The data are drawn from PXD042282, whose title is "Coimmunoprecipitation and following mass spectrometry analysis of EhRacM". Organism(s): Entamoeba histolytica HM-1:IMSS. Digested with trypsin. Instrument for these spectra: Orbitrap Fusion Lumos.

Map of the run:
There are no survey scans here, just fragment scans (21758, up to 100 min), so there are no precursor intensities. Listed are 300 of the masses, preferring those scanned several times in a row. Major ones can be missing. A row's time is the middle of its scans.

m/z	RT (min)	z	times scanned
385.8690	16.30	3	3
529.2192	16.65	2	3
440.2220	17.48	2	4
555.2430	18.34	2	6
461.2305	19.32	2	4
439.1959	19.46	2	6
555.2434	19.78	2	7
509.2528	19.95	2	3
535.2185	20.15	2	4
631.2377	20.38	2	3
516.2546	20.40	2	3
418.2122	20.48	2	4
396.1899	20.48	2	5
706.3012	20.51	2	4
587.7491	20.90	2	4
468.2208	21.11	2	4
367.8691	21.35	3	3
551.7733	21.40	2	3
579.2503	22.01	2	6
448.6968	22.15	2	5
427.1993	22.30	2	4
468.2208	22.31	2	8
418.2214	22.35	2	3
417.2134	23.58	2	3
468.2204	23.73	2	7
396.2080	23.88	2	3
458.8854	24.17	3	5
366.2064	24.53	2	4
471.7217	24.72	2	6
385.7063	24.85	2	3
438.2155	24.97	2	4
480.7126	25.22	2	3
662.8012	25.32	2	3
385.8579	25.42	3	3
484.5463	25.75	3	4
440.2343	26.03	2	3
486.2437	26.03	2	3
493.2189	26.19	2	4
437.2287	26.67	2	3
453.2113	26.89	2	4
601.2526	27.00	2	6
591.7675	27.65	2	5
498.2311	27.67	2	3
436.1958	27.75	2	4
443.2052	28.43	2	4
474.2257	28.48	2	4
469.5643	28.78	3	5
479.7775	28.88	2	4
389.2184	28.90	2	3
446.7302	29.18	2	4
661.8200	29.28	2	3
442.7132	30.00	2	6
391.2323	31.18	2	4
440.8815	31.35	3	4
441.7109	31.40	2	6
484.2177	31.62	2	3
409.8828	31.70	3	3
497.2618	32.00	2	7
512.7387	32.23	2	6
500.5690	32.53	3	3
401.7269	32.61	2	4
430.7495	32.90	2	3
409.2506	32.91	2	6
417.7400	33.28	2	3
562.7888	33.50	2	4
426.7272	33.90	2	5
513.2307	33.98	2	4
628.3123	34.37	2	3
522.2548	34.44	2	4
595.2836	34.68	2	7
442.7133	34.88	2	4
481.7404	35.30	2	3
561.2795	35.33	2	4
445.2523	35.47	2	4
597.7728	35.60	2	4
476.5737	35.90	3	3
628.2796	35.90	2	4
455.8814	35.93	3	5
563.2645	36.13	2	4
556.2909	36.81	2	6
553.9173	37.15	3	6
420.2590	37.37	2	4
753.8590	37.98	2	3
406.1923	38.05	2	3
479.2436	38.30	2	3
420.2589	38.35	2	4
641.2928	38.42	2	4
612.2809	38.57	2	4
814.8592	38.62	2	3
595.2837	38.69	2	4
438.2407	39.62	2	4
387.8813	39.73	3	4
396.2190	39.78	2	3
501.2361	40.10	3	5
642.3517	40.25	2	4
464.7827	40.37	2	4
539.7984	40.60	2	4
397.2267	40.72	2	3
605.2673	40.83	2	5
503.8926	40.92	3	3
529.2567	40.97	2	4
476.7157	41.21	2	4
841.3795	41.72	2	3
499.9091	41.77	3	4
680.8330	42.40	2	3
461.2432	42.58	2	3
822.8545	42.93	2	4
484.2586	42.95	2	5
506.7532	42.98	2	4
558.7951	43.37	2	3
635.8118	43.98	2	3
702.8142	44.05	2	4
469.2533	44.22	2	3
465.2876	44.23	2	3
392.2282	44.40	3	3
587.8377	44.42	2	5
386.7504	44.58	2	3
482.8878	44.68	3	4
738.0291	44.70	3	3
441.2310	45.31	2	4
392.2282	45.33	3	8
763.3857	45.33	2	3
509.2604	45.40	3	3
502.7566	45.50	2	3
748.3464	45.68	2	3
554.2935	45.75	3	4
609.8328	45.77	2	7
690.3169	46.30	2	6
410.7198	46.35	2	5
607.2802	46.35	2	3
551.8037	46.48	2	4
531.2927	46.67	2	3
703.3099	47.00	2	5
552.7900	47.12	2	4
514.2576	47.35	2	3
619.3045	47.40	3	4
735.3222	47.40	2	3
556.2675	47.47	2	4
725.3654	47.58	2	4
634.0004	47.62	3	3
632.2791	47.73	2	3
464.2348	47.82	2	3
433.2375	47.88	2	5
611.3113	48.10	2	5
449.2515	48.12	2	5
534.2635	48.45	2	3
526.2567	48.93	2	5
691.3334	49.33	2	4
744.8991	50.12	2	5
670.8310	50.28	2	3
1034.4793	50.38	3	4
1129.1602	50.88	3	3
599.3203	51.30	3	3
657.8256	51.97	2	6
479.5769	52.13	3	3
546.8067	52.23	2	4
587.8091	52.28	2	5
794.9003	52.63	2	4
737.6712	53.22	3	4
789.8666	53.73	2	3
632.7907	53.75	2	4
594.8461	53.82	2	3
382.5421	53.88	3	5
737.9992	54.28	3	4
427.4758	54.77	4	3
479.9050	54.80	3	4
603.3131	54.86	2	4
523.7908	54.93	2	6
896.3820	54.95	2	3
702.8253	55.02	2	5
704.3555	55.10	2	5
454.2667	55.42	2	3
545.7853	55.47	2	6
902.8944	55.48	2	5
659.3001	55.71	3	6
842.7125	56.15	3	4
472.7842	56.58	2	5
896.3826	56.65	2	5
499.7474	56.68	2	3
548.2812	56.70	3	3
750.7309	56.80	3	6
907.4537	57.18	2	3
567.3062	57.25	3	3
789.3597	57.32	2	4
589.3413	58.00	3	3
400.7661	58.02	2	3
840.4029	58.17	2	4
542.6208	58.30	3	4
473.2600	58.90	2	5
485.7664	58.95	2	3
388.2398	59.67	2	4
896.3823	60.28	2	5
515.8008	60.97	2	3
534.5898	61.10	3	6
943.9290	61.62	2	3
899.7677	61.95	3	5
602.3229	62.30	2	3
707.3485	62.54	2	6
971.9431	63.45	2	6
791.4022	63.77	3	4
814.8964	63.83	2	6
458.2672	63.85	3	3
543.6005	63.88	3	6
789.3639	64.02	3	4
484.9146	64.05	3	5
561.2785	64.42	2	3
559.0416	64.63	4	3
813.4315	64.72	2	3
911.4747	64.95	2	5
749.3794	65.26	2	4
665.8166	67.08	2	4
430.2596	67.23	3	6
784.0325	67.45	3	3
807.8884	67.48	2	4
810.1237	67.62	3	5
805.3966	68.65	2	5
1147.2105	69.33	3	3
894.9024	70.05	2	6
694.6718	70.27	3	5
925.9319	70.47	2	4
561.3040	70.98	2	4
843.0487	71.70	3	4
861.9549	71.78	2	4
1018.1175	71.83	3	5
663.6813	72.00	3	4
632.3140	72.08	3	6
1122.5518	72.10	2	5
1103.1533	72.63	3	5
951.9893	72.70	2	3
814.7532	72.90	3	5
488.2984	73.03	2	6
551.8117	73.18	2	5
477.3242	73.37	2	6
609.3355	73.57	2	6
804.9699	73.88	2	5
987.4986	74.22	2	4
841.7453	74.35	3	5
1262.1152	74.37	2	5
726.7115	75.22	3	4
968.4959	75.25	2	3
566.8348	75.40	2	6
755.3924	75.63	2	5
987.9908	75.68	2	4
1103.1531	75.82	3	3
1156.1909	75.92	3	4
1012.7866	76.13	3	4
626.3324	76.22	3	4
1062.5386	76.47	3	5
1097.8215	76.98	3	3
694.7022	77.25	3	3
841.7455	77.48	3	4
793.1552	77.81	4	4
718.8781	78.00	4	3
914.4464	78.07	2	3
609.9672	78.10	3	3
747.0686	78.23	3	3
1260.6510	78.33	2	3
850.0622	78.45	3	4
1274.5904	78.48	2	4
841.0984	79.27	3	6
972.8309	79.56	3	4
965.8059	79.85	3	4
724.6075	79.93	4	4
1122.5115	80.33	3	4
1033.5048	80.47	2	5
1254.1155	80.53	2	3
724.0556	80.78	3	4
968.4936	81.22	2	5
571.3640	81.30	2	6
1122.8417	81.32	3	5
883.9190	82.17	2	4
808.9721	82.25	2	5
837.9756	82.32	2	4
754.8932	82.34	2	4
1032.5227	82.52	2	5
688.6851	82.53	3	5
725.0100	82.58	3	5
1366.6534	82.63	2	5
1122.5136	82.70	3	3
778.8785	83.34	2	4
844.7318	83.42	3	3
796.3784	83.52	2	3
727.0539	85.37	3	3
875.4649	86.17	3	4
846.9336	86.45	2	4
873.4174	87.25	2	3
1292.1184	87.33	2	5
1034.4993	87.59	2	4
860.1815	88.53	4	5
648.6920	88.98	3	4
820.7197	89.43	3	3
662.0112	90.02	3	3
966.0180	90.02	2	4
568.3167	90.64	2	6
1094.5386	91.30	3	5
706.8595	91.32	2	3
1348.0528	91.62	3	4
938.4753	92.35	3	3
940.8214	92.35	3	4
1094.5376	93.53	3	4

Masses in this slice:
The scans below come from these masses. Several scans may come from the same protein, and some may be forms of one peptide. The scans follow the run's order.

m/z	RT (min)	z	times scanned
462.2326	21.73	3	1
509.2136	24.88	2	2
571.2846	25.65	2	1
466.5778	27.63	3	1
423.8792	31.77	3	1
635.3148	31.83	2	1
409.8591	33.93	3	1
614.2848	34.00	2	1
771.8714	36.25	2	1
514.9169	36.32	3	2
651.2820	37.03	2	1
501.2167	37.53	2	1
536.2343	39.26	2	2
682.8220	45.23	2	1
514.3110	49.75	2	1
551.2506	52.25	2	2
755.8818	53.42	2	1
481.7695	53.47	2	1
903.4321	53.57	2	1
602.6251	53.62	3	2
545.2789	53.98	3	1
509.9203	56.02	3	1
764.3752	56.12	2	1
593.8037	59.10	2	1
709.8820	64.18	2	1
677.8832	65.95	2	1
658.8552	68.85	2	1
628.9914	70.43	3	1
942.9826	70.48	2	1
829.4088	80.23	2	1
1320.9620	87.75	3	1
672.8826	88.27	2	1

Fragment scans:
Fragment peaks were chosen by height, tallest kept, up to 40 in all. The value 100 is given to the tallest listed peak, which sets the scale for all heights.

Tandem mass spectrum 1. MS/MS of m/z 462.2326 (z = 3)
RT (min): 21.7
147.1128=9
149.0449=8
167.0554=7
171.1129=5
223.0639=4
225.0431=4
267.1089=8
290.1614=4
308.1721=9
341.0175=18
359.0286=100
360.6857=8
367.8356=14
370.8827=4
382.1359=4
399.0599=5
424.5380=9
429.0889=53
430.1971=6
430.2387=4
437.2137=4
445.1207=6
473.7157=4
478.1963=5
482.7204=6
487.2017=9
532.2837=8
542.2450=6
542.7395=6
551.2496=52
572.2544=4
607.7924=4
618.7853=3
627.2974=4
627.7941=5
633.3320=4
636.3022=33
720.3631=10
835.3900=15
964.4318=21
Best match: LGIHEDSTNRDK
Match confidence: 0.99
Alternatives: none
Source protein: Heat shock protein 90, putative (EHI_102270, C4MBP1)
Peaks accounted for: 551.2496 y9++, 636.3022 y11++, 964.4318 y8, 835.3900 y7, 367.8356 y9+++, 720.3631 y6, 147.1128 y1, 424.5380 y11+++, 308.1721 internal GIH, 267.1089 internal HE, 532.2837 y4, 360.6857 y6++, 542.2450 y9-H2O++, 542.7395 y9-NH3++, 482.7204 y8++, 171.1129 b2, 627.7941 y11-NH3++, 382.1359 internal HED, 607.7924 y10++, 627.2974 y11-H2O++, 437.2137 internal GIHE, 473.7157 y8-H2O++, 633.3320 y5

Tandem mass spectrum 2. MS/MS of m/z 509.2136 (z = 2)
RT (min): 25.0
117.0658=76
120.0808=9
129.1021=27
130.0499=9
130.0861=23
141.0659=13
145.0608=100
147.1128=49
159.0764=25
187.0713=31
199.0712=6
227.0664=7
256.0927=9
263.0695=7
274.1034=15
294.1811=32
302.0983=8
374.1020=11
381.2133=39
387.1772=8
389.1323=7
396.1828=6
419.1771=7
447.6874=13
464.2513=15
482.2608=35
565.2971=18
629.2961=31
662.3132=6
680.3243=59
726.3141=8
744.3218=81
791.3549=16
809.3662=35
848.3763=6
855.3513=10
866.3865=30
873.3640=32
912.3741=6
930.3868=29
Best match: SGEDM(ox)TSFK
Match confidence: 0.99
Alternatives: none
Source protein: Heat shock protein 90, putative (EHI_102270, C4MBP1)
Peaks accounted for: 145.0608 b2, 744.3218 y6, 117.0658 a2, 680.3243 y6-CH4SO, 147.1128 y1, 381.2133 y3, 809.3662 y7-CH4SO, 482.2608 y4, 873.3640 y7, 294.1811 y2, 629.2961 y5, 187.0713 internal GE, 866.3865 y8-CH4SO, 930.3868 y8, 129.1021 y1-H2O, 159.0764 internal GE-CO, 130.0861 y1-NH3, 565.2971 y5-CH4SO, 464.2513 y4-H2O, 274.1034 b3, 855.3513 y7-H2O, 256.0927 b3-H2O, 120.0808 immonium F, 726.3141 y6-H2O, 302.0983 internal GED, 263.0695 internal DM(ox), 389.1323 b4, 912.3741 y8-H2O

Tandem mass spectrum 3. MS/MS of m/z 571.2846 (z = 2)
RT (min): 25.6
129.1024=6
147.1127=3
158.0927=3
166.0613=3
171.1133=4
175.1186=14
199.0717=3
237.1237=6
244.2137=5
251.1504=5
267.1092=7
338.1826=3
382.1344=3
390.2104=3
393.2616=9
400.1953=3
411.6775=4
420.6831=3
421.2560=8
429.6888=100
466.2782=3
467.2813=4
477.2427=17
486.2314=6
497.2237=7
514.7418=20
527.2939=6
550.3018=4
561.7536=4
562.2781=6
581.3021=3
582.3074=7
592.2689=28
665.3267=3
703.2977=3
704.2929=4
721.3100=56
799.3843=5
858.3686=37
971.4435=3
Compared with scan 1, the neutral mass is about 243.12 Da lighter. The peaks in common include that scan's b2. Moved by the same mass, divided by the ion's charge: scan 1's y5 to 390.2104 (y3 here), y6 to 477.2427 (y4 here), y7 to 592.2689 (y5 here), y8 to 721.3100 (y6 here), y9++ to 429.6888 (y7++ here).
Best match: LGIHEDSTNR
Match confidence: 0.99
Alternatives: none
Source protein: Heat shock protein 90, putative (EHI_102270, C4MBP1)
Peaks accounted for: 429.6888 y7++, 721.3100 y6, 858.3686 y7, 592.2689 y5, 514.7418 y9++, 477.2427 y4, 175.1186 y1, 393.2616 a4, 421.2560 b4, 267.1092 internal HE, 562.2781 prec-H2O++, 486.2314 y8++, 251.1504 internal IH, 171.1133 b2, 704.2929 y6-NH3, 550.3018 b5, 420.6831 y7-H2O++, 703.2977 y6-H2O, 665.3267 b6, 390.2104 y3, 158.0927 y1-NH3, 382.1344 internal HED

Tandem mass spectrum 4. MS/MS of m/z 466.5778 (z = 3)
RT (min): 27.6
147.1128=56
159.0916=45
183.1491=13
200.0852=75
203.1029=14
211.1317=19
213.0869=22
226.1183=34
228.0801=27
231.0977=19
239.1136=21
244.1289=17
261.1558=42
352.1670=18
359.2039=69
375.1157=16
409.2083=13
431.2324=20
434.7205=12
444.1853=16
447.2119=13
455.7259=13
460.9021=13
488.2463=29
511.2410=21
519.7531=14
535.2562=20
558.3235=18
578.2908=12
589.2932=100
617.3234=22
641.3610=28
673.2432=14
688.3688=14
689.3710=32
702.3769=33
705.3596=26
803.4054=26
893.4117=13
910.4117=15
Best match: KVTHEWEQVNK
Match confidence: 0.99
Alternatives: none
Source protein: Heat shock protein 90, putative (EHI_102270, C4MBP1)
Peaks accounted for: 147.1128 y1, 159.0916 immonium W, 261.1558 y2, 803.4054 y6, 617.3234 y5, 511.2410 b8-NH3++, 535.2562 y8++, 244.1289 y2-NH3, 444.1853 internal WEQ, 519.7531 b8++, 460.9021 prec-NH3+++, 455.7259 b7++, 447.2119 b7-NH3++, 893.4117 b7-NH3, 578.2908 b5-NH3
Looks chimeric with: ETITEPSR, charge 2, m/z 466.74; its peaks: 231.0977 b2, 359.2039 y3, 488.2463 y4, 589.2932 y5, 702.3769 y6

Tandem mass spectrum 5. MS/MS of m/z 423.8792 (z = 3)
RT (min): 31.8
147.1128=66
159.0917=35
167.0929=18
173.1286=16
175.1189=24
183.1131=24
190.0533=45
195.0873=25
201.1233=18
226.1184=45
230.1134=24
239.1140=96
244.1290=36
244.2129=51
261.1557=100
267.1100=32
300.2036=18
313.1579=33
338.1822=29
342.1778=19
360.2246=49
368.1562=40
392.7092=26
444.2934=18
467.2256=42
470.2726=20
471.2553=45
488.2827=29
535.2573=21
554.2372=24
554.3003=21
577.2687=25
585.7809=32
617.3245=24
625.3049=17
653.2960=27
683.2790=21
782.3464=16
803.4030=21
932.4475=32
Relative to scan 4, the neutral mass is about 128.10 Da lighter. The peaks in common include that scan's y1, y2, y5, y6 and y8++.
Best match: VTHEWEQVNK
Match confidence: 0.99
Alternatives: none
Source protein: Heat shock protein 90, putative (EHI_102270, C4MBP1)
Peaks accounted for: 261.1557 y2, 239.1140 internal TH, 147.1128 y1, 360.2246 y3, 471.2553 y4-NH3, 467.2256 b4, 368.1562 internal THE, 244.1290 y2-NH3, 159.0917 immonium W, 267.1100 internal HE, 932.4475 y7, 585.7809 y9++, 338.1822 b3, 488.2827 y4, 577.2687 y9-NH3++, 183.1131 b2-H2O, 617.3245 y5, 554.2372 internal THEW, 803.4030 y6, 535.2573 y8++, 470.2726 y4-H2O, 342.1778 internal QVN, 201.1233 b2, 782.3464 b6, 173.1286 a2

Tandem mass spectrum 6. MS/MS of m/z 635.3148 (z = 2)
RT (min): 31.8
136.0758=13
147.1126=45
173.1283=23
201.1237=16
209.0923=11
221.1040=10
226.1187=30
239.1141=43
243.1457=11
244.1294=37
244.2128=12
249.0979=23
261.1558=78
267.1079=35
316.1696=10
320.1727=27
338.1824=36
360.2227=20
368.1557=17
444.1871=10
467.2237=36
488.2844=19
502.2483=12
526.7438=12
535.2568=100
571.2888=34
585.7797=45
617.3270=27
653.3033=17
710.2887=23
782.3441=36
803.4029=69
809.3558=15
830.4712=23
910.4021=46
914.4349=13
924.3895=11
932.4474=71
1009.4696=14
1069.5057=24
The same neutral mass as scan 5, at another charge and at about the same time. Shared peaks include scan 5's y2, y3, y4, y5, y6, y7, y8++ and y9++.
Best match: VTHEWEQVNK
Match confidence: 0.99
Alternatives: none
Source protein: Heat shock protein 90, putative (EHI_102270, C4MBP1)
Peaks accounted for: 535.2568 y8++, 261.1558 y2, 932.4474 y7, 803.4029 y6, 910.4021 b7, 585.7797 y9++, 147.1126 y1, 239.1141 internal TH, 244.1294 y2-NH3, 338.1824 b3, 467.2237 b4, 782.3441 b6, 267.1079 internal HE, 617.3270 y5, 320.1727 b3-H2O, 1069.5057 y8, 173.1283 a2, 249.0979 internal HE-H2O, 360.2227 y3, 488.2844 y4, 368.1557 internal THE, 653.3033 b5, 201.1237 b2, 1009.4696 b8, 914.4349 y7-H2O, 526.7438 y8-NH3++, 243.1457 y2-H2O, 221.1040 internal TH-H2O, 444.1871 internal WEQ

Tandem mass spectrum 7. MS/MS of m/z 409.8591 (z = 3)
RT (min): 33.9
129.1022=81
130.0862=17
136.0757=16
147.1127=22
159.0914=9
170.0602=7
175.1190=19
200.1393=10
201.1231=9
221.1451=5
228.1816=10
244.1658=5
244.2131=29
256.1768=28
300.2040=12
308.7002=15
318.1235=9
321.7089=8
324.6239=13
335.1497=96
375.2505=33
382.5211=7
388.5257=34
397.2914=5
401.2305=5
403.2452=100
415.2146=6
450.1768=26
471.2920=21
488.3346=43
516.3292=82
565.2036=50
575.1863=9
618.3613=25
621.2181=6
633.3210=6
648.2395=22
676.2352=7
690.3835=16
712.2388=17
Best match: RVFIM(ox)DDC(cam)R
Match confidence: 0.99
Alternatives: none
Source protein: Heat shock protein 90, putative (EHI_102270, C4MBP1)
Peaks accounted for: 403.2452 b3, 335.1497 y2, 516.3292 b4, 565.2036 y4, 488.3346 a4, 388.5257 prec-CH4SO+++, 375.2505 a3, 256.1768 b2, 450.1768 y3, 648.2395 y5-CH4SO, 175.1190 y1, 712.2388 y5, 228.1816 a2, 318.1235 y2-NH3

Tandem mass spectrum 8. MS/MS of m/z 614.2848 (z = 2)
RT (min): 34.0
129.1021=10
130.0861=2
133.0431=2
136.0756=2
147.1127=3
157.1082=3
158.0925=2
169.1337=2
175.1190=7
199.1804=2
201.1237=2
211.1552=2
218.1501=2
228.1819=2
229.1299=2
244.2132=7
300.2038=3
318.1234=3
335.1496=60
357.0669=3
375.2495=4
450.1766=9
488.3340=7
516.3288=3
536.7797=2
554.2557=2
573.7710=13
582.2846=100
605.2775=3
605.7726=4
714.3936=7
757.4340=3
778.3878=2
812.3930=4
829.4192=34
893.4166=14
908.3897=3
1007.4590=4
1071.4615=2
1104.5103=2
The same neutral mass as scan 7, at another charge and at about the same time. Recurring here: scan 7's b4, y1, y2 and y3.
Best match: RVFIM(ox)DDC(cam)R
Match confidence: 0.99
Alternatives: none
Source protein: Heat shock protein 90, putative (EHI_102270, C4MBP1)
Peaks accounted for: 582.2846 prec-CH4SO++, 335.1496 y2, 829.4192 b7-CH4SO, 893.4166 b7, 450.1766 y3, 488.3340 a4, 714.3936 b6-CH4SO, 175.1190 y1, 605.7726 prec-NH3++, 1007.4590 y8-CH4SO, 375.2495 a3, 318.1234 y2-NH3, 908.3897 y7-CH4SO, 516.3288 b4, 605.2775 prec-H2O++, 157.1082 y1-H2O, 228.1819 a2, 158.0925 y1-NH3, 778.3878 b6, 133.0431 immonium C(cam), 1071.4615 y8

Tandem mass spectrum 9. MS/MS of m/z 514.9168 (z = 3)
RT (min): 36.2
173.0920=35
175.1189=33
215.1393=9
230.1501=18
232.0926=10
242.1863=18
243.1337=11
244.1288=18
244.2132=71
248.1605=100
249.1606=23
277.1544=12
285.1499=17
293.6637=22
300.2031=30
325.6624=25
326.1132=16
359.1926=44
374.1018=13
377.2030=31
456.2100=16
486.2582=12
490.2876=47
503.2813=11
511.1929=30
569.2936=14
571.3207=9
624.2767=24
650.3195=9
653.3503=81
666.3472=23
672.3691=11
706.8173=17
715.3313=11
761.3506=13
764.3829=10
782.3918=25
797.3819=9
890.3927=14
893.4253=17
Best match: LKEDM(ox)QEYLETK
Match confidence: 0.99
Alternatives: none
Source protein: Heat shock protein 90, putative (EHI_102270, C4MBP1)
Peaks accounted for: 248.1605 y2, 653.3503 y5, 490.2876 y4, 359.1926 y3-H2O, 377.2030 y3, 782.3918 y6, 249.1606 internal YL-CO, 230.1501 y2-H2O, 242.1863 b2, 706.8173 y11-NH3++, 893.4253 y7-NH3, 890.3927 b7, 569.2936 b5-CH4SO, 761.3506 b6, 277.1544 internal YL, 486.2582 b4, 715.3313 y11++, 243.1337 internal LE, 764.3829 y6-H2O, 215.1393 internal LE-CO

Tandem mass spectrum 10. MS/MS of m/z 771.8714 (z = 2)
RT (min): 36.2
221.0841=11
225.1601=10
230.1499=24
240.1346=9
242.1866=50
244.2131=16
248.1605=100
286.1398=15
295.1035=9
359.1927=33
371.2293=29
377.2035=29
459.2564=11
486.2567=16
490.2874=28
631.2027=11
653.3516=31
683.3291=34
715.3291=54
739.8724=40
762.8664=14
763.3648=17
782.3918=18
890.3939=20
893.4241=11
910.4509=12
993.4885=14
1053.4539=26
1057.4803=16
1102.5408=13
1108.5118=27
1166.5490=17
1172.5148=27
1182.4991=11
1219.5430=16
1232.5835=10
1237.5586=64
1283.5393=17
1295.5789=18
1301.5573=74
The same neutral mass as scan 9, in a different charge state and at about the same time. Recurring here: that scan's b4, b7, y2, y3, y4, y5, y6 and y11++.
Best match: LKEDM(ox)QEYLETK
Match confidence: 0.99
Alternatives: none
Source protein: Heat shock protein 90, putative (EHI_102270, C4MBP1)
Peaks accounted for: 248.1605 y2, 1301.5573 y10, 1237.5586 y10-CH4SO, 715.3291 y11++, 242.1866 b2, 739.8724 prec-CH4SO++, 683.3291 y11-CH4SO++, 359.1927 y3-H2O, 653.3516 y5, 371.2293 b3, 377.2035 y3, 490.2874 y4, 1172.5148 y9, 1108.5118 y9-CH4SO, 1053.4539 b8, 230.1499 y2-H2O, 890.3939 b7, 782.3918 y6, 1295.5789 b10, 763.3648 prec-NH3++, 1166.5490 b9, 1283.5393 y10-H2O, 1057.4803 y8, 486.2567 b4, 762.8664 prec-H2O++, 993.4885 y8-CH4SO, 1102.5408 b9-CH4SO, 910.4509 y7, 893.4241 y7-NH3, 225.1601 b2-NH3

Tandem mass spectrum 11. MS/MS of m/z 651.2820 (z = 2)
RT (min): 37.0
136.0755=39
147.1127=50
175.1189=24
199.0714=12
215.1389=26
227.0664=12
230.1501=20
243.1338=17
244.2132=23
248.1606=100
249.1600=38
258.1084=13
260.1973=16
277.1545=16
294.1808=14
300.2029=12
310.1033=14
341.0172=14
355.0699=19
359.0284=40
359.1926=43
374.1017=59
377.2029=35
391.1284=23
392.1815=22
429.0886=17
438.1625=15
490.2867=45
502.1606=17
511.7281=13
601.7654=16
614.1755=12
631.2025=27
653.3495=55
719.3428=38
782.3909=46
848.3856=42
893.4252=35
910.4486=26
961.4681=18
Relative to scan 10, this peptide measures about 241.18 Da lighter. Recurring here: scan 10's y2, y3, y4, y5, y6 and y7.
Best match: EDM(ox)QEYLETK
Match confidence: 0.99
Alternatives: none
Source protein: Heat shock protein 90, putative (EHI_102270, C4MBP1)
Peaks accounted for: 248.1606 y2, 374.1017 b3-H2O, 653.3495 y5, 147.1127 y1, 782.3909 y6, 490.2867 y4, 359.1926 y3-H2O, 136.0755 immonium Y, 249.1600 internal YL-CO, 377.2029 y3, 893.4252 y7-NH3, 631.2025 b5-H2O, 215.1389 internal LE-CO, 910.4486 y7, 391.1284 internal DM(ox)Q, 230.1501 y2-H2O, 243.1338 internal LE, 502.1606 b4-H2O, 277.1545 internal YL, 258.1084 internal QE, 227.0664 b2-H2O

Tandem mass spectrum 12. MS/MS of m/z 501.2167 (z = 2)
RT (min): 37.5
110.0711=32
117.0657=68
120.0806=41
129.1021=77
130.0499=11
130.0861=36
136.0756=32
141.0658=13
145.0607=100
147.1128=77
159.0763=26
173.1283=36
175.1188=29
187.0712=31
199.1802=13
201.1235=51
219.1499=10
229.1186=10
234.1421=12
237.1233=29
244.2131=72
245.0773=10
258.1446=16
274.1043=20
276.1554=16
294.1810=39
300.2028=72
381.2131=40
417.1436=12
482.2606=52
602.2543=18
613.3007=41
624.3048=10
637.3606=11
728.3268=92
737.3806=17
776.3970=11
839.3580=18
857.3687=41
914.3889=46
Compared with scan 2, the neutral mass is about 15.99 Da lighter. Shared peaks include scan 2's b2, b3, y1, y2, y3 and y4. Shifted by that mass: that scan's y5 to 613.3007, y6 to 728.3268, y7 to 857.3687, y8 to 914.3889.
Best match: SGEDMTSFK
Match confidence: 0.99
Alternatives: none
Source protein: Heat shock protein 90, putative (EHI_102270, C4MBP1)
Peaks accounted for: 145.0607 b2, 728.3268 y6, 147.1128 y1, 129.1021 y1-H2O, 117.0657 a2, 482.2606 y4, 914.3889 y8, 857.3687 y7, 613.3007 y5, 120.0806 immonium F, 381.2131 y3, 294.1810 y2, 130.0861 y1-NH3, 187.0712 internal GE, 159.0763 internal GE-CO, 274.1043 b3, 839.3580 y7-H2O, 245.0773 internal ED

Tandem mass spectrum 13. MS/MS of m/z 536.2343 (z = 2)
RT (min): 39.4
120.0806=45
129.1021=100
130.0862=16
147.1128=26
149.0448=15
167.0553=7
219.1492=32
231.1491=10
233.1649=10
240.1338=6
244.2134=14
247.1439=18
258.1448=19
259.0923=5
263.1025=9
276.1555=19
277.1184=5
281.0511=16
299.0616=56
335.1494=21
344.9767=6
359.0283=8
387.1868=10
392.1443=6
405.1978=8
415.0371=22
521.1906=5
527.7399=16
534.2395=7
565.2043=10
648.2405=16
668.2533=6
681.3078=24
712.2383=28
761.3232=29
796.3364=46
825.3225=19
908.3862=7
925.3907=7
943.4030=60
Against scan 7, this peptide measures about 156.10 Da lighter. Shared peaks include that scan's y2, y4 and y5. Shifted by that mass: scan 7's b3 to 247.1439 (b2 here).
Best match: VFIM(ox)DDC(cam)R
Match confidence: 0.99
Alternatives: none
Source protein: Heat shock protein 90, putative (EHI_102270, C4MBP1)
Peaks accounted for: 120.0806 immonium F, 219.1492 a2, 761.3232 y6-CH4SO, 712.2383 y5, 335.1494 y2, 825.3225 y6, 247.1439 b2, 648.2405 y5-CH4SO, 565.2043 y4, 908.3862 y7-CH4SO
Looks chimeric with: KFDFEEEK, charge 2, m/z 536.25; its peaks: 147.1128 y1, 276.1555 y2, 405.1978 y3, 534.2395 y4, 681.3078 y5, 796.3364 y6, 925.3907 b7, 943.4030 y7

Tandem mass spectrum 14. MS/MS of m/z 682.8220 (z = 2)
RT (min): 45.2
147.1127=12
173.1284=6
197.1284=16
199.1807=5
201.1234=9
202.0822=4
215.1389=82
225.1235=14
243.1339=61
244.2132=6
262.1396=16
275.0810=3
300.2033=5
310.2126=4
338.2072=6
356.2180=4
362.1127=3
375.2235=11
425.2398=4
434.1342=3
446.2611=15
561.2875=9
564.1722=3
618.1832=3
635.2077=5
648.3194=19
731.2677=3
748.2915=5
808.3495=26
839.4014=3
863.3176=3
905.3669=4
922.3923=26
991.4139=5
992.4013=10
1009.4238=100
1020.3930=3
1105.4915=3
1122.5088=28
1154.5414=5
Best match: ELISNC(cam)SDALDK
Match confidence: 0.99
Alternatives: none
Source protein: Heat shock protein 90, putative (EHI_102270, C4MBP1)
Peaks accounted for: 1009.4238 y9, 215.1389 a2, 243.1339 b2, 1122.5088 y10, 922.3923 y8, 808.3495 y7, 648.3194 y6, 262.1396 y2, 446.2611 y4, 225.1235 b2-H2O, 147.1127 y1, 375.2235 y3, 992.4013 y9-NH3, 561.2875 y5, 201.1234 internal IS, 338.2072 b3-H2O, 173.1284 internal IS-CO, 991.4139 y9-H2O, 425.2398 b4-H2O, 905.3669 y8-NH3, 356.2180 b3, 202.0822 internal SN, 434.1342 internal C(cam)SDA, 362.1127 internal SNC(cam), 275.0810 internal NC(cam), 1105.4915 y10-NH3

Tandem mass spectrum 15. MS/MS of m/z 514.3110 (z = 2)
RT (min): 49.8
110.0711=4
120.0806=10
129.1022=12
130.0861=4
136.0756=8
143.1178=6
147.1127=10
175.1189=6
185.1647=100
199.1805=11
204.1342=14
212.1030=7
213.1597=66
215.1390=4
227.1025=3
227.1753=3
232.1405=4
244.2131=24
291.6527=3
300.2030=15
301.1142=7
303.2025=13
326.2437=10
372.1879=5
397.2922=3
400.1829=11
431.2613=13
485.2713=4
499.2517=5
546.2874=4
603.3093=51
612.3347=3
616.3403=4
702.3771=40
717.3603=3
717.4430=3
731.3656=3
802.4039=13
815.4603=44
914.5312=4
Best match: LVIVGDGAVGK
Match confidence: 0.99
Alternatives: none
Source protein: Rho-related protein racG (RACG, O76321)
Peaks accounted for: 185.1647 a2, 213.1597 b2, 603.3093 y7, 815.4603 y9, 702.3771 y8, 204.1342 y2, 303.2025 y3, 431.2613 y5, 129.1022 y1-H2O, 147.1127 y1, 326.2437 b3, 301.1142 internal GDGA, 130.0861 y1-NH3, 914.5312 y10, 546.2874 y6

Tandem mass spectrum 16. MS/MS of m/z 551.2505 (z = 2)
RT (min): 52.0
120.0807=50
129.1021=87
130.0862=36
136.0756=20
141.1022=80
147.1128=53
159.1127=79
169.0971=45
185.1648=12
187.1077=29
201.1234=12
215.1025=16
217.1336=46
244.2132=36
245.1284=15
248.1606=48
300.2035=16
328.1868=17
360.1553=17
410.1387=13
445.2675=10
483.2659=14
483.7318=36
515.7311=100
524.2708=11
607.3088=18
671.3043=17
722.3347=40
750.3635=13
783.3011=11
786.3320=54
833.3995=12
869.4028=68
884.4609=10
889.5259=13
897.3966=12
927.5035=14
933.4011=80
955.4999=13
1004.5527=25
Best match: APFDM(ox)FETK
Match confidence: 0.99
Alternatives: none
Source protein: Heat shock protein 90, putative (EHI_102270, C4MBP1)
Peaks accounted for: 515.7311 y8++, 129.1021 y1-H2O, 141.1022 a2, 933.4011 y7, 869.4028 y7-CH4SO, 786.3320 y6, 147.1128 y1, 120.0807 immonium F, 248.1606 y2, 217.1336 internal PF-CO, 169.0971 b2, 722.3347 y6-CH4SO, 483.7318 y8-CH4SO++, 130.0862 y1-NH3, 607.3088 y5-CH4SO, 671.3043 y5, 360.1553 internal PFD, 245.1284 internal PF, 410.1387 internal FDM(ox), 783.3011 internal PFDM(ox)FE, 524.2708 y4

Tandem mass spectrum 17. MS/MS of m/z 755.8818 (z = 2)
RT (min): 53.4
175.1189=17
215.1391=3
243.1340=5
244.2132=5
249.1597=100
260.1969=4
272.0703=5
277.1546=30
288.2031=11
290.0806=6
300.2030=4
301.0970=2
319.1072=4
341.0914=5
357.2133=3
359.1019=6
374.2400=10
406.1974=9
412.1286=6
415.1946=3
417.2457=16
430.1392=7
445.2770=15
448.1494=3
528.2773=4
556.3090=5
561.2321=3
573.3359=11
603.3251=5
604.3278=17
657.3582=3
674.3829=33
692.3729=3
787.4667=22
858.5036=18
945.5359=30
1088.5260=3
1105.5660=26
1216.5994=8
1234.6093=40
Best match: YIEC(cam)SALTQANLK
Match confidence: 0.99
Alternatives: none
Source protein: Rho-related protein racG (RACG, O76321)
Peaks accounted for: 249.1597 a2, 1234.6093 y11, 674.3829 y6, 945.5359 y9, 277.1546 b2, 1105.5660 y10, 787.4667 y7, 858.5036 y8, 445.2770 y4, 573.3359 y5, 374.2400 y3, 406.1974 b3, 1216.5994 y11-H2O, 290.0806 internal EC(cam), 272.0703 internal EC(cam)-H2O, 243.1340 internal IE, 556.3090 y5-NH3, 260.1969 y2, 319.1072 internal C(cam)SA, 215.1391 internal LT, 415.1946 internal TQAN, 657.3582 y6-NH3, 357.2133 y3-NH3, 448.1494 internal EC(cam)SA, 301.0970 internal C(cam)SA-H2O

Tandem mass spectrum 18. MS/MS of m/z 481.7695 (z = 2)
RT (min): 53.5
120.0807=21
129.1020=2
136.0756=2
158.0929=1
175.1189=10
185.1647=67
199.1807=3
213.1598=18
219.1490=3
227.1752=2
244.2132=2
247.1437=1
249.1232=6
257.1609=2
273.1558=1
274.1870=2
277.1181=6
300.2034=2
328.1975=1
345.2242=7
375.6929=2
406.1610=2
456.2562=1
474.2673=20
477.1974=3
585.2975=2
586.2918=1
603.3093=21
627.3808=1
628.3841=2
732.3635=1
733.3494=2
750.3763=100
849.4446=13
Best match: LVFEEAVR
Match confidence: 0.99
Alternatives: none
Source protein: Rho-related protein racG (RACG, O76321)
Peaks accounted for: 750.3763 y6, 185.1647 a2, 603.3093 y5, 120.0807 immonium F, 474.2673 y4, 213.1598 b2, 849.4446 y7, 175.1189 y1, 345.2242 y3, 249.1232 internal FE-CO, 277.1181 internal FE, 477.1974 internal FEEA, 219.1490 internal VF-CO, 585.2975 y5-H2O, 375.6929 y6++, 406.1610 internal FEE, 733.3494 y6-NH3, 257.1609 y2-NH3, 274.1870 y2, 732.3635 y6-H2O, 158.0929 y1-NH3, 328.1975 y3-NH3, 456.2562 y4-H2O, 247.1437 internal VF

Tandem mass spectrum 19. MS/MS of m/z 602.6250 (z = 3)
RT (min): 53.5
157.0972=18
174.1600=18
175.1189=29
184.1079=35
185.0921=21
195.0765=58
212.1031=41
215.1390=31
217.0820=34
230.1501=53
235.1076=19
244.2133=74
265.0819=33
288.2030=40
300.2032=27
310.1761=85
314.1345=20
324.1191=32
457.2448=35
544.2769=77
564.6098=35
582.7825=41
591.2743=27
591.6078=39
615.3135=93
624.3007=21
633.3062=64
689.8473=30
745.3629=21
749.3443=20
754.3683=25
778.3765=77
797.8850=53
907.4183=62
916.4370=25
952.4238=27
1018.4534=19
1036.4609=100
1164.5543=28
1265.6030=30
Best match: NPSEITKEEYASFYK
Match confidence: 0.99
Alternatives: none
Source protein: Heat shock protein 90, putative (EHI_102270, C4MBP1)
Peaks accounted for: 1036.4609 y8, 615.3135 y5, 310.1761 y2, 778.3765 y6, 544.2769 y4, 633.3062 y10++, 907.4183 y7, 195.0765 b2-NH3, 797.8850 y13++, 230.1501 internal TK, 582.7825 y9++, 212.1031 b2, 184.1079 a2, 457.2448 y3, 564.6098 y14+++, 217.0820 internal SE, 215.1390 internal IT, 1265.6030 y10, 689.8473 y11++, 1164.5543 y9, 754.3683 y12++, 185.0921 internal PS, 624.3007 b6-H2O, 745.3629 y12-H2O++, 314.1345 internal PSE, 235.1076 internal YA, 1018.4534 y8-H2O, 157.0972 internal PS-CO

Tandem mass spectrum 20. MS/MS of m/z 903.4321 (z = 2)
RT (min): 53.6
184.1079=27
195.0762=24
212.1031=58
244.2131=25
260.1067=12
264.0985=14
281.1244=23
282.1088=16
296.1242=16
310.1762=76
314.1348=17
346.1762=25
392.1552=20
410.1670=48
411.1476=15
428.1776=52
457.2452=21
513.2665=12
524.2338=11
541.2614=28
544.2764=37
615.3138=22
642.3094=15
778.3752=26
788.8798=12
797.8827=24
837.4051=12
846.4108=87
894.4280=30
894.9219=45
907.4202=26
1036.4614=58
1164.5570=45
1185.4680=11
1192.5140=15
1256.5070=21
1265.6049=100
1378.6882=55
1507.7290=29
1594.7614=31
Same neutral mass as scan 19, at another charge and at about the same time. The peaks in common include that scan's y4, y5, y6, y7, y8, y9, y10 and y13++.
Best match: NPSEITKEEYASFYK
Match confidence: 0.99
Alternatives: none
Source protein: Heat shock protein 90, putative (EHI_102270, C4MBP1)
Peaks accounted for: 1265.6049 y10, 846.4108 y14++, 310.1762 y2, 1036.4614 y8, 212.1031 b2, 1378.6882 y11, 428.1776 b4, 410.1670 b4-H2O, 894.9219 prec-NH3++, 1164.5570 y9, 544.2764 y4, 1594.7614 y13, 894.4280 prec-H2O++, 1507.7290 y12, 541.2614 b5, 184.1079 a2, 778.3752 y6, 907.4202 y7, 195.0762 b2-NH3, 797.8827 y13++, 281.1244 b3-H2O, 615.3138 y5, 457.2452 y3, 314.1348 internal PSE, 282.1088 b3-NH3, 296.1242 internal PSE-H2O, 411.1476 b4-NH3, 642.3094 b6, 788.8798 y13-H2O++, 513.2665 a5, 837.4051 y14-H2O++, 524.2338 b5-NH3

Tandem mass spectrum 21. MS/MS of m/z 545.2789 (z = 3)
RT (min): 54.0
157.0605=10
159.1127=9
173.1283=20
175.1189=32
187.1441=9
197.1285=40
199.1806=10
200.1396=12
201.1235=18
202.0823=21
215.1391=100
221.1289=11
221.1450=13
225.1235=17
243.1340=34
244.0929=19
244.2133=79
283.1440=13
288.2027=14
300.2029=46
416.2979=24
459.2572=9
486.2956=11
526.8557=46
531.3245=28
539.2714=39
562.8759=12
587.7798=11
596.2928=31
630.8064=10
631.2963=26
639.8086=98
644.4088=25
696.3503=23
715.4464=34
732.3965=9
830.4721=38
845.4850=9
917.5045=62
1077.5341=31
Against scan 14, the neutral mass is about 269.19 Da heavier. Shared peaks include scan 14's b2. Moved by the same mass: that scan's y1 to 416.2979 (y3 here), y2 to 531.3245 (y4 here), y3 to 644.4088 (y5 here), y4 to 715.4464 (y6 here), y5 to 830.4721 (y7 here).
Best match: ELISNC(cam)SDALDKIR
Match confidence: 0.99
Alternatives: none
Source protein: Heat shock protein 90, putative (EHI_102270, C4MBP1)
Peaks accounted for: 215.1391 a2, 639.8086 y11++, 917.5045 y8, 539.2714 y9++, 830.4721 y7, 715.4464 y6, 243.1340 b2, 175.1189 y1, 1077.5341 y9, 596.2928 y10++, 531.3245 y4, 631.2963 y11-NH3++, 644.4088 y5, 416.2979 y3, 696.3503 y12++, 202.0823 internal SN, 173.1283 internal IS-CO, 201.1235 internal IS, 225.1235 b2-H2O, 288.2027 y2, 200.1396 y3-NH3++, 587.7798 y10-NH3++, 630.8064 y11-H2O++, 459.2572 y8++

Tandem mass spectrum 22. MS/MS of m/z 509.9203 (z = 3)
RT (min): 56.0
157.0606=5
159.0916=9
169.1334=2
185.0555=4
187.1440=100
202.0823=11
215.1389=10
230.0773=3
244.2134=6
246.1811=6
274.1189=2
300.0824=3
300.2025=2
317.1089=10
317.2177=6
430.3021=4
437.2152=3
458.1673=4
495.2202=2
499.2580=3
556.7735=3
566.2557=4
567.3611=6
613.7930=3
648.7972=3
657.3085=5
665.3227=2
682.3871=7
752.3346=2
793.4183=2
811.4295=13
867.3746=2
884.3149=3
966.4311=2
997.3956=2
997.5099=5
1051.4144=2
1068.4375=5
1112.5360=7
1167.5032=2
Best match: TISNDWEDHLAVK
Match confidence: 0.99
Alternatives: none
Source protein: Heat shock protein 90, putative (EHI_102270, C4MBP1)
Peaks accounted for: 187.1440 a2, 811.4295 y7, 202.0823 internal SN, 317.1089 internal SND, 215.1389 b2, 159.0916 immonium W, 1112.5360 y9, 682.3871 y6, 246.1811 y2, 317.2177 y3, 567.3611 y5, 657.3085 y11++, 997.5099 y8, 430.3021 y4, 648.7972 y11-NH3++, 230.0773 internal ND, 613.7930 y10++, 437.2152 internal DHLA, 499.2580 y8++, 556.7735 y9++, 495.2202 internal EDHL, 793.4183 y7-H2O

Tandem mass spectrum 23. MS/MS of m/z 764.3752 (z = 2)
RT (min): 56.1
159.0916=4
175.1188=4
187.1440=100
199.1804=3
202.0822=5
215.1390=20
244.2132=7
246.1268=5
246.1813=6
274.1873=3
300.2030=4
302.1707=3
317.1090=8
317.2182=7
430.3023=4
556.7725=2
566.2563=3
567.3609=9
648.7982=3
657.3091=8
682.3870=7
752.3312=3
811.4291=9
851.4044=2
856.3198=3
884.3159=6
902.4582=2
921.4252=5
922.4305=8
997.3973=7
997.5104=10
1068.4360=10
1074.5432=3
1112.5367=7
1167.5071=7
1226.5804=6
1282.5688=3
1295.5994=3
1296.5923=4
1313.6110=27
The same neutral mass as scan 22, in a different charge state and at about the same time. Recurring here: that scan's y4, y5, y6, y7, y8, y9, y9++ and y11++.
Best match: TISNDWEDHLAVK
Match confidence: 0.99
Alternatives: none
Source protein: Heat shock protein 90, putative (EHI_102270, C4MBP1)
Peaks accounted for: 187.1440 a2, 1313.6110 y11, 215.1390 b2, 997.5104 y8, 567.3609 y5, 811.4291 y7, 657.3091 y11++, 317.1090 internal SND, 682.3870 y6, 317.2182 y3, 1112.5367 y9, 1226.5804 y10, 246.1813 y2, 202.0822 internal SN, 430.3023 y4, 1296.5923 y11-NH3, 159.0916 immonium W, 302.1707 b3, 648.7982 y11-NH3++, 1282.5688 b11, 1295.5994 y11-H2O, 556.7725 y9++

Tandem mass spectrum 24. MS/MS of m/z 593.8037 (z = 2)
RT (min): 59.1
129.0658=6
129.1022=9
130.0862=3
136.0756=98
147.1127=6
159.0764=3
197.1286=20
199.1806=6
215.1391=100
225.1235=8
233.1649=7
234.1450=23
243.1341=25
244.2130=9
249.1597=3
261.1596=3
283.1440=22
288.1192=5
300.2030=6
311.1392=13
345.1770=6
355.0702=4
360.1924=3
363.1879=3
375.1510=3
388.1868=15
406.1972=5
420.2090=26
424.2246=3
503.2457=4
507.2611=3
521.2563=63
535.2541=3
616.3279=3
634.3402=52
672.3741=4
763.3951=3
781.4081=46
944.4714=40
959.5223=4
Best match: EIYFITGESK
Match confidence: 0.99
Alternatives: none
Source protein: Heat shock protein 90, putative (EHI_102270, C4MBP1)
Peaks accounted for: 215.1391 a2, 136.0756 immonium Y, 521.2563 y5, 634.3402 y6, 781.4081 y7, 944.4714 y8, 420.2090 y4, 243.1341 b2, 234.1450 y2, 283.1440 internal YF-CO, 388.1868 b3-H2O, 311.1392 internal YF, 129.1022 y1-H2O, 225.1235 b2-H2O, 233.1649 internal FI-CO, 345.1770 y3-H2O, 147.1127 y1, 406.1972 b3, 288.1192 internal TGE, 503.2457 y5-H2O, 363.1879 y3, 616.3279 y6-H2O, 261.1596 internal FI, 159.0764 internal TG, 130.0862 y1-NH3, 375.1510 internal TGES, 763.3951 y7-H2O, 424.2246 internal IYF, 535.2541 b4-H2O

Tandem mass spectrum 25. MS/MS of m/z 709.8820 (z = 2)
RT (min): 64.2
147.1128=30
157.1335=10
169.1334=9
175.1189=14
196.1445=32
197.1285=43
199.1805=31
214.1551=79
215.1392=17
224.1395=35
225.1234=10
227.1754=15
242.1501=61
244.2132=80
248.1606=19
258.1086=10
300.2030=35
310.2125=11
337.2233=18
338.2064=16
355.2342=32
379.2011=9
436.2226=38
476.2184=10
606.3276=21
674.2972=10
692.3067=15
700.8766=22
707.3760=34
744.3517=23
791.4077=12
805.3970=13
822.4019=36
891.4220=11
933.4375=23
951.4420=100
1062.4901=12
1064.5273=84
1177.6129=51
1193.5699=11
Best match: QLIIEDTGIGMTK
Match confidence: 0.99
Alternatives: none
Source protein: Heat shock protein 90, putative (EHI_102270, C4MBP1)
Peaks accounted for: 951.4420 y9, 1064.5273 y10, 214.1551 a2, 242.1501 b2, 1177.6129 y11, 436.2226 y4, 822.4019 y8, 224.1395 b2-H2O, 707.3760 y7, 355.2342 b3, 199.1805 internal LI-CO, 147.1128 y1, 933.4375 y9-H2O, 700.8766 prec-H2O++, 606.3276 y6, 248.1606 y2, 337.2233 b3-H2O, 338.2064 b3-NH3, 227.1754 internal LI, 225.1234 b2-NH3, 379.2011 y3

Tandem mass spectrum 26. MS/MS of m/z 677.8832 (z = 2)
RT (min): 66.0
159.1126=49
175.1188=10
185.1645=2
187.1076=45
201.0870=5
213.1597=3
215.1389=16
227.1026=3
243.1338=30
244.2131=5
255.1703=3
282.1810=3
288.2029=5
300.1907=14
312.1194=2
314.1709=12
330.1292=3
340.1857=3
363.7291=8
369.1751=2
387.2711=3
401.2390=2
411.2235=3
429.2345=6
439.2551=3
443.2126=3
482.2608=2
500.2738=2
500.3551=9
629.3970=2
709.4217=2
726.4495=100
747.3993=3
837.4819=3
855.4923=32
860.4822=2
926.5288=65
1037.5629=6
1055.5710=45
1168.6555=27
Best match: SVLEAEPELVIR
Match confidence: 0.99
Alternatives: none
Source protein: Heat shock protein 90, putative (EHI_102270, C4MBP1)
Peaks accounted for: 726.4495 y6, 926.5288 y8, 159.1126 a2, 187.1076 b2, 1055.5710 y9, 855.4923 y7, 243.1338 internal LE, 1168.6555 y10, 215.1389 internal LE-CO, 300.1907 b3, 314.1709 internal LEA, 175.1188 y1, 500.3551 y4, 363.7291 y6++, 429.2345 b4, 1037.5629 y9-H2O, 201.0870 internal EA, 288.2029 y2, 411.2235 b4-H2O, 439.2551 internal PELV, 443.2126 internal LEAE, 282.1810 b3-H2O, 837.4819 y7-H2O, 340.1857 internal PEL, 387.2711 y3, 227.1026 internal EP, 213.1597 internal VL, 330.1292 internal EAE, 709.4217 y6-NH3, 482.2608 b5-H2O, 629.3970 y5, 312.1194 internal EAE-H2O, 500.2738 b5, 401.2390 a4, 185.1645 internal VL-CO

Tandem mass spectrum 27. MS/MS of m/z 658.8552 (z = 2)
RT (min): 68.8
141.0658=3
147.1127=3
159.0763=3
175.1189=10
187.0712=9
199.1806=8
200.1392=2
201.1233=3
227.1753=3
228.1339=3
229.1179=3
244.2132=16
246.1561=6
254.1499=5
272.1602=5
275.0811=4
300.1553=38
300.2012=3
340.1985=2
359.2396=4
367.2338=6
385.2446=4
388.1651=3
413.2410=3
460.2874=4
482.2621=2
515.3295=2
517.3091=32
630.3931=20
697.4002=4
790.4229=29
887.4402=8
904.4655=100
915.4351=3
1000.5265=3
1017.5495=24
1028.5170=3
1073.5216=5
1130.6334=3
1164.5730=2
Best match: ADLINC(cam)LGTIAR
Match confidence: 0.99
Alternatives: none
Source protein: Heat shock protein 90, putative (EHI_102270, C4MBP1)
Peaks accounted for: 904.4655 y8, 300.1553 b3, 517.3091 y5, 790.4229 y7, 1017.5495 y9, 630.3931 y6, 175.1189 y1, 187.0712 b2, 199.1806 internal LI-CO, 887.4402 y8-NH3, 246.1561 y2, 272.1602 a3, 460.2874 y4, 385.2446 a4, 275.0811 internal NC(cam), 359.2396 y3, 388.1651 internal INC(cam), 1130.6334 y10, 159.0763 a2, 201.1233 internal DL-CO, 227.1753 internal LI, 413.2410 b4, 228.1339 internal IN, 1000.5265 y9-NH3, 229.1179 internal DL, 200.1392 internal IN-CO

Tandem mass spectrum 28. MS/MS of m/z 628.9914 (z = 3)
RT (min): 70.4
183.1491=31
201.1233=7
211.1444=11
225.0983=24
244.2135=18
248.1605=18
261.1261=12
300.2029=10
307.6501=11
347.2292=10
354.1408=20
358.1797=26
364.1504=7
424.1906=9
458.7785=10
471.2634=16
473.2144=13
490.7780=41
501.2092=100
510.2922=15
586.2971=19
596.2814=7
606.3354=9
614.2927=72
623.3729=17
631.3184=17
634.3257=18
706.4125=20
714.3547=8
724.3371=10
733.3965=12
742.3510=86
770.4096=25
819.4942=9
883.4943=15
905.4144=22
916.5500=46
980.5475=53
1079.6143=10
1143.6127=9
Best match: HSEFIQYPIM(ox)LYVTK
Match confidence: 0.99
Alternatives: none
Source protein: Heat shock protein 90, putative (EHI_102270, C4MBP1)
Peaks accounted for: 501.2092 b4, 742.3510 b6, 614.2927 b5, 980.5475 y8, 916.5500 y8-CH4SO, 490.7780 y8++, 183.1491 internal PI-CO, 358.1797 internal PIM(ox), 770.4096 y6, 225.0983 b2, 905.4144 b7, 706.4125 y6-CH4SO, 354.1408 b3, 586.2971 a5, 634.3257 internal PIM(ox)LY, 248.1605 y2, 623.3729 y5, 471.2634 internal PIM(ox)L, 883.4943 y7, 510.2922 y4, 473.2144 a4, 261.1261 internal IM(ox), 733.3965 internal PIM(ox)LYV, 307.6501 b5++, 211.1444 internal PI, 724.3371 b6-H2O, 458.7785 y8-CH4SO++, 347.2292 y3, 1079.6143 y9-CH4SO, 424.1906 internal M(ox)LY, 1143.6127 y9, 819.4942 y7-CH4SO, 714.3547 a6, 364.1504 internal SEF, 201.1233 internal VT, 596.2814 b5-H2O

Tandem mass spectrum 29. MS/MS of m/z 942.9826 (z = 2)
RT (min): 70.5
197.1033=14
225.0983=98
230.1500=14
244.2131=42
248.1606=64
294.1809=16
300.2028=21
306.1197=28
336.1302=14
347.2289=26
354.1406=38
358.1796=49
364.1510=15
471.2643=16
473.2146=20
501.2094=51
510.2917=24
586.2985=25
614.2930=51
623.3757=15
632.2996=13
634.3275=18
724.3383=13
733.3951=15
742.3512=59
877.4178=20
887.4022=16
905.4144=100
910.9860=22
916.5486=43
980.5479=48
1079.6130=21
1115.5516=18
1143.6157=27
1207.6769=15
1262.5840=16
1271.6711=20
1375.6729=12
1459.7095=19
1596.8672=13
Same neutral mass as scan 28, in a different charge state and at about the same time. The peaks in common include that scan's b6, b7, y2, y3, y4, y5, y8 and y9.
Best match: HSEFIQYPIM(ox)LYVTK
Match confidence: 0.99
Alternatives: none
Source protein: Heat shock protein 90, putative (EHI_102270, C4MBP1)
Peaks accounted for: 905.4144 b7, 225.0983 b2, 248.1606 y2, 742.3512 b6, 501.2094 b4, 614.2930 b5, 358.1796 internal PIM(ox), 980.5479 y8, 916.5486 y8-CH4SO, 354.1406 b3, 1143.6157 y9, 347.2289 y3, 586.2985 a5, 510.2917 y4, 910.9860 prec-CH4SO++, 1079.6130 y9-CH4SO, 1271.6711 y10, 877.4178 a7, 473.2146 a4, 1115.5516 b9, 634.3275 internal PIM(ox)LY, 887.4022 b7-H2O, 471.2643 internal PIM(ox)L, 1262.5840 b10, 623.3757 y5, 364.1510 internal SEF, 733.3951 internal PIM(ox)LYV, 1207.6769 y10-CH4SO, 197.1033 a2, 230.1500 y2-H2O, 336.1302 b3-H2O, 724.3383 b6-H2O, 1596.8672 y13-CH4SO, 1375.6729 b11

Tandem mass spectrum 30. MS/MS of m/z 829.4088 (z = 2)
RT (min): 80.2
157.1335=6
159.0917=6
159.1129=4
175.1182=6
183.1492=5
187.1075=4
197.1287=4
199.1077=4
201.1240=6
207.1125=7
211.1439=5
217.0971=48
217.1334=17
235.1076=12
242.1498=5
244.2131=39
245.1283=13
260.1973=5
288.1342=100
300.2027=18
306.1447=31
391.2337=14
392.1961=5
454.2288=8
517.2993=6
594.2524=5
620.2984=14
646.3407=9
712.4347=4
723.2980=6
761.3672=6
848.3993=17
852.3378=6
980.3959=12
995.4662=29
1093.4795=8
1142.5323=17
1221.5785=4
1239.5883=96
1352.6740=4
Best match: FSALPFFSDEEQIK
Match confidence: 0.99
Alternatives: none
Source protein: Cleavage stimulation factor, putative (EHI_170070, C4M1C9)
Peaks accounted for: 288.1342 b3-H2O, 1239.5883 y10, 217.0971 b2-H2O, 306.1447 b3, 995.4662 y8, 217.1334 internal PF-CO, 848.3993 y7, 1142.5323 y9, 620.2984 y10++, 245.1283 internal PF, 235.1076 b2, 646.3407 y5, 207.1125 a2, 723.2980 internal PFFSDE, 517.2993 y4, 761.3672 y6, 211.1439 internal LP, 392.1961 internal PFF, 260.1973 y2, 183.1492 internal LP-CO, 242.1498 internal QI, 594.2524 internal PFFSD, 1221.5785 y10-H2O, 1352.6740 y11

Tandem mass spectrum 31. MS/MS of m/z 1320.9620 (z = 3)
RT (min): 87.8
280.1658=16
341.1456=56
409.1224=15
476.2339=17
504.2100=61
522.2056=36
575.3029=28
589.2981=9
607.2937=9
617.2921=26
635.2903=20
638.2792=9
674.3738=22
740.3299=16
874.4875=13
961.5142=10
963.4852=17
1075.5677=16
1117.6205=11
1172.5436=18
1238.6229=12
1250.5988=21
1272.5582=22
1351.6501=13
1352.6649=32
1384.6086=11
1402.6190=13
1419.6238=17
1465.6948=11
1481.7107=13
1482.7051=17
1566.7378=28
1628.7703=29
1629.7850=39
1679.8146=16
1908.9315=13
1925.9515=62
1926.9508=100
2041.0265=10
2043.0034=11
Best match: TC(cam)M(ox)LISYTTNAFPNEYIPTVFENYNSSLVVDDVK
Match confidence: 0.90
Alternatives: none
Source protein: Rho-related protein racG (RACG, O76321)
Peaks accounted for: 1926.9508 y17 iso1, 1925.9515 y17, 504.2100 internal PNEY, 341.1456 internal PNE, 1629.7850 y14 iso1, 522.2056 b4, 1352.6649 y12, 1628.7703 y14, 575.3029 y5, 617.2921 internal PNEYI, 1272.5582 b11, 674.3738 y6, 635.2903 b5, 476.2339 y4, 1482.7051 y13 iso1, 1419.6238 b12, 963.4852 y17++, 1075.5677 y10, 409.1224 b3, 1481.7107 y13, 1402.6190 b12-NH3, 1908.9315 y17-NH3, 874.4875 y8, 1238.6229 y11, 961.5142 y9, 607.2937 a5

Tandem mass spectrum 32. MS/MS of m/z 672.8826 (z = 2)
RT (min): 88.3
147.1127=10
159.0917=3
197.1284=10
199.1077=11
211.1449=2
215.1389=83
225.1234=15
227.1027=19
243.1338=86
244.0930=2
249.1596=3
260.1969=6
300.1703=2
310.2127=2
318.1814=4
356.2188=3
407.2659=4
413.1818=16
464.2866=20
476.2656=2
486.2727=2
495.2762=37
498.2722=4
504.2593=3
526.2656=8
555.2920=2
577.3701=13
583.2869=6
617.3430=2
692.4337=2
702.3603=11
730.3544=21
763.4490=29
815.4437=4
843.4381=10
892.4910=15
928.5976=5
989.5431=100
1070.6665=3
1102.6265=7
Best match: ELIPEWLGFIK
Match confidence: 0.99
Alternatives: none
Source protein: Heat shock protein 90, putative (EHI_102270, C4MBP1)
Peaks accounted for: 989.5431 y8, 243.1338 b2, 215.1389 a2, 495.2762 y8++, 763.4490 y6, 730.3544 internal PEWLGF, 464.2866 y4, 227.1027 internal PE, 413.1818 internal PEW, 225.1234 b2-H2O, 892.4910 y7, 577.3701 y5, 199.1077 internal PE-CO, 147.1127 y1, 526.2656 internal IPEW, 1102.6265 y9, 583.2869 internal PEWLG, 260.1969 y2, 407.2659 y3, 318.1814 internal LGF, 159.0917 immonium W, 504.2593 internal WLGF, 356.2188 b3, 300.1703 internal WL, 211.1449 internal IP, 486.2727 y8-H2O++

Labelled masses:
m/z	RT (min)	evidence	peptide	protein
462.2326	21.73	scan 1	LGIHEDSTNRDK	Heat shock protein 90, putative (C4MBP1)
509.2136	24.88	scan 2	SGEDM(ox)TSFK	Heat shock protein 90, putative (C4MBP1)
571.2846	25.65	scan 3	LGIHEDSTNR	Heat shock protein 90, putative (C4MBP1)
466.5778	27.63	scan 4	KVTHEWEQVNK	Heat shock protein 90, putative (C4MBP1)
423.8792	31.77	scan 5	VTHEWEQVNK	Heat shock protein 90, putative (C4MBP1)
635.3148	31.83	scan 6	VTHEWEQVNK	Heat shock protein 90, putative (C4MBP1)
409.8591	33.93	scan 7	RVFIM(ox)DDC(cam)R	Heat shock protein 90, putative (C4MBP1)
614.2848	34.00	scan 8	RVFIM(ox)DDC(cam)R	Heat shock protein 90, putative (C4MBP1)
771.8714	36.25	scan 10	LKEDM(ox)QEYLETK	Heat shock protein 90, putative (C4MBP1)
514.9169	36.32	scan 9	LKEDM(ox)QEYLETK	Heat shock protein 90, putative (C4MBP1)
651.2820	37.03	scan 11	EDM(ox)QEYLETK	Heat shock protein 90, putative (C4MBP1)
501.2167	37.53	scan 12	SGEDMTSFK	Heat shock protein 90, putative (C4MBP1)
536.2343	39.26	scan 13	VFIM(ox)DDC(cam)R	Heat shock protein 90, putative (C4MBP1)
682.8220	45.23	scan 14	ELISNC(cam)SDALDK	Heat shock protein 90, putative (C4MBP1)
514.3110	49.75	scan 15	LVIVGDGAVGK	RACG
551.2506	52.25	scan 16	APFDM(ox)FETK	Heat shock protein 90, putative (C4MBP1)
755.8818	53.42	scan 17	YIEC(cam)SALTQANLK	RACG
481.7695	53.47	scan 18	LVFEEAVR	RACG
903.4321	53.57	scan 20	NPSEITKEEYASFYK	Heat shock protein 90, putative (C4MBP1)
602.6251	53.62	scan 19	NPSEITKEEYASFYK	Heat shock protein 90, putative (C4MBP1)
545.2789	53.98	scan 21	ELISNC(cam)SDALDKIR	Heat shock protein 90, putative (C4MBP1)
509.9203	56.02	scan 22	TISNDWEDHLAVK	Heat shock protein 90, putative (C4MBP1)
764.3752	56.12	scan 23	TISNDWEDHLAVK	Heat shock protein 90, putative (C4MBP1)
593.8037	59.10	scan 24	EIYFITGESK	Heat shock protein 90, putative (C4MBP1)
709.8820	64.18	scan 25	QLIIEDTGIGMTK	Heat shock protein 90, putative (C4MBP1)
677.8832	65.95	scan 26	SVLEAEPELVIR	Heat shock protein 90, putative (C4MBP1)
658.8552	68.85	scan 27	ADLINC(cam)LGTIAR	Heat shock protein 90, putative (C4MBP1)
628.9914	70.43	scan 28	HSEFIQYPIM(ox)LYVTK	Heat shock protein 90, putative (C4MBP1)
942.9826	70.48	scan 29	HSEFIQYPIM(ox)LYVTK	Heat shock protein 90, putative (C4MBP1)
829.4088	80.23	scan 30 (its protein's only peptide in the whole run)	FSALPFFSDEEQIK	Cleavage stimulation factor, putative (C4M1C9) (rests on one peptide)
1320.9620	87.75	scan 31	TC(cam)M(ox)LISYTTNAFPNEYIPTVFENYNSSLVVDDVK	RACG
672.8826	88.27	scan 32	ELIPEWLGFIK	Heat shock protein 90, putative (C4MBP1)

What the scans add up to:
- Scans 1, 2, 3, 4, 5, 6, 7, 8, 9, 10, 11, 12, 13, 14, 16, 19, 20, 21, 22, 23, 24, 25, 26, 27, 28, 29 and 32: 20 peptides of Heat shock protein 90, putative (EHI_102270, C4MBP1). These scans cover residues 44-57, 65-76, 85-109, 189-200, 209-223, 273-283, 291-318, 338-346, 358-377, 438-449, 461-469 and 481-490 of its 718 residues.
- Scans 15, 17, 18 and 31: 4 peptides of Rho-related protein racG (RACG, O76321). These scans cover residues 6-50 and 154-174 of its 199 residues.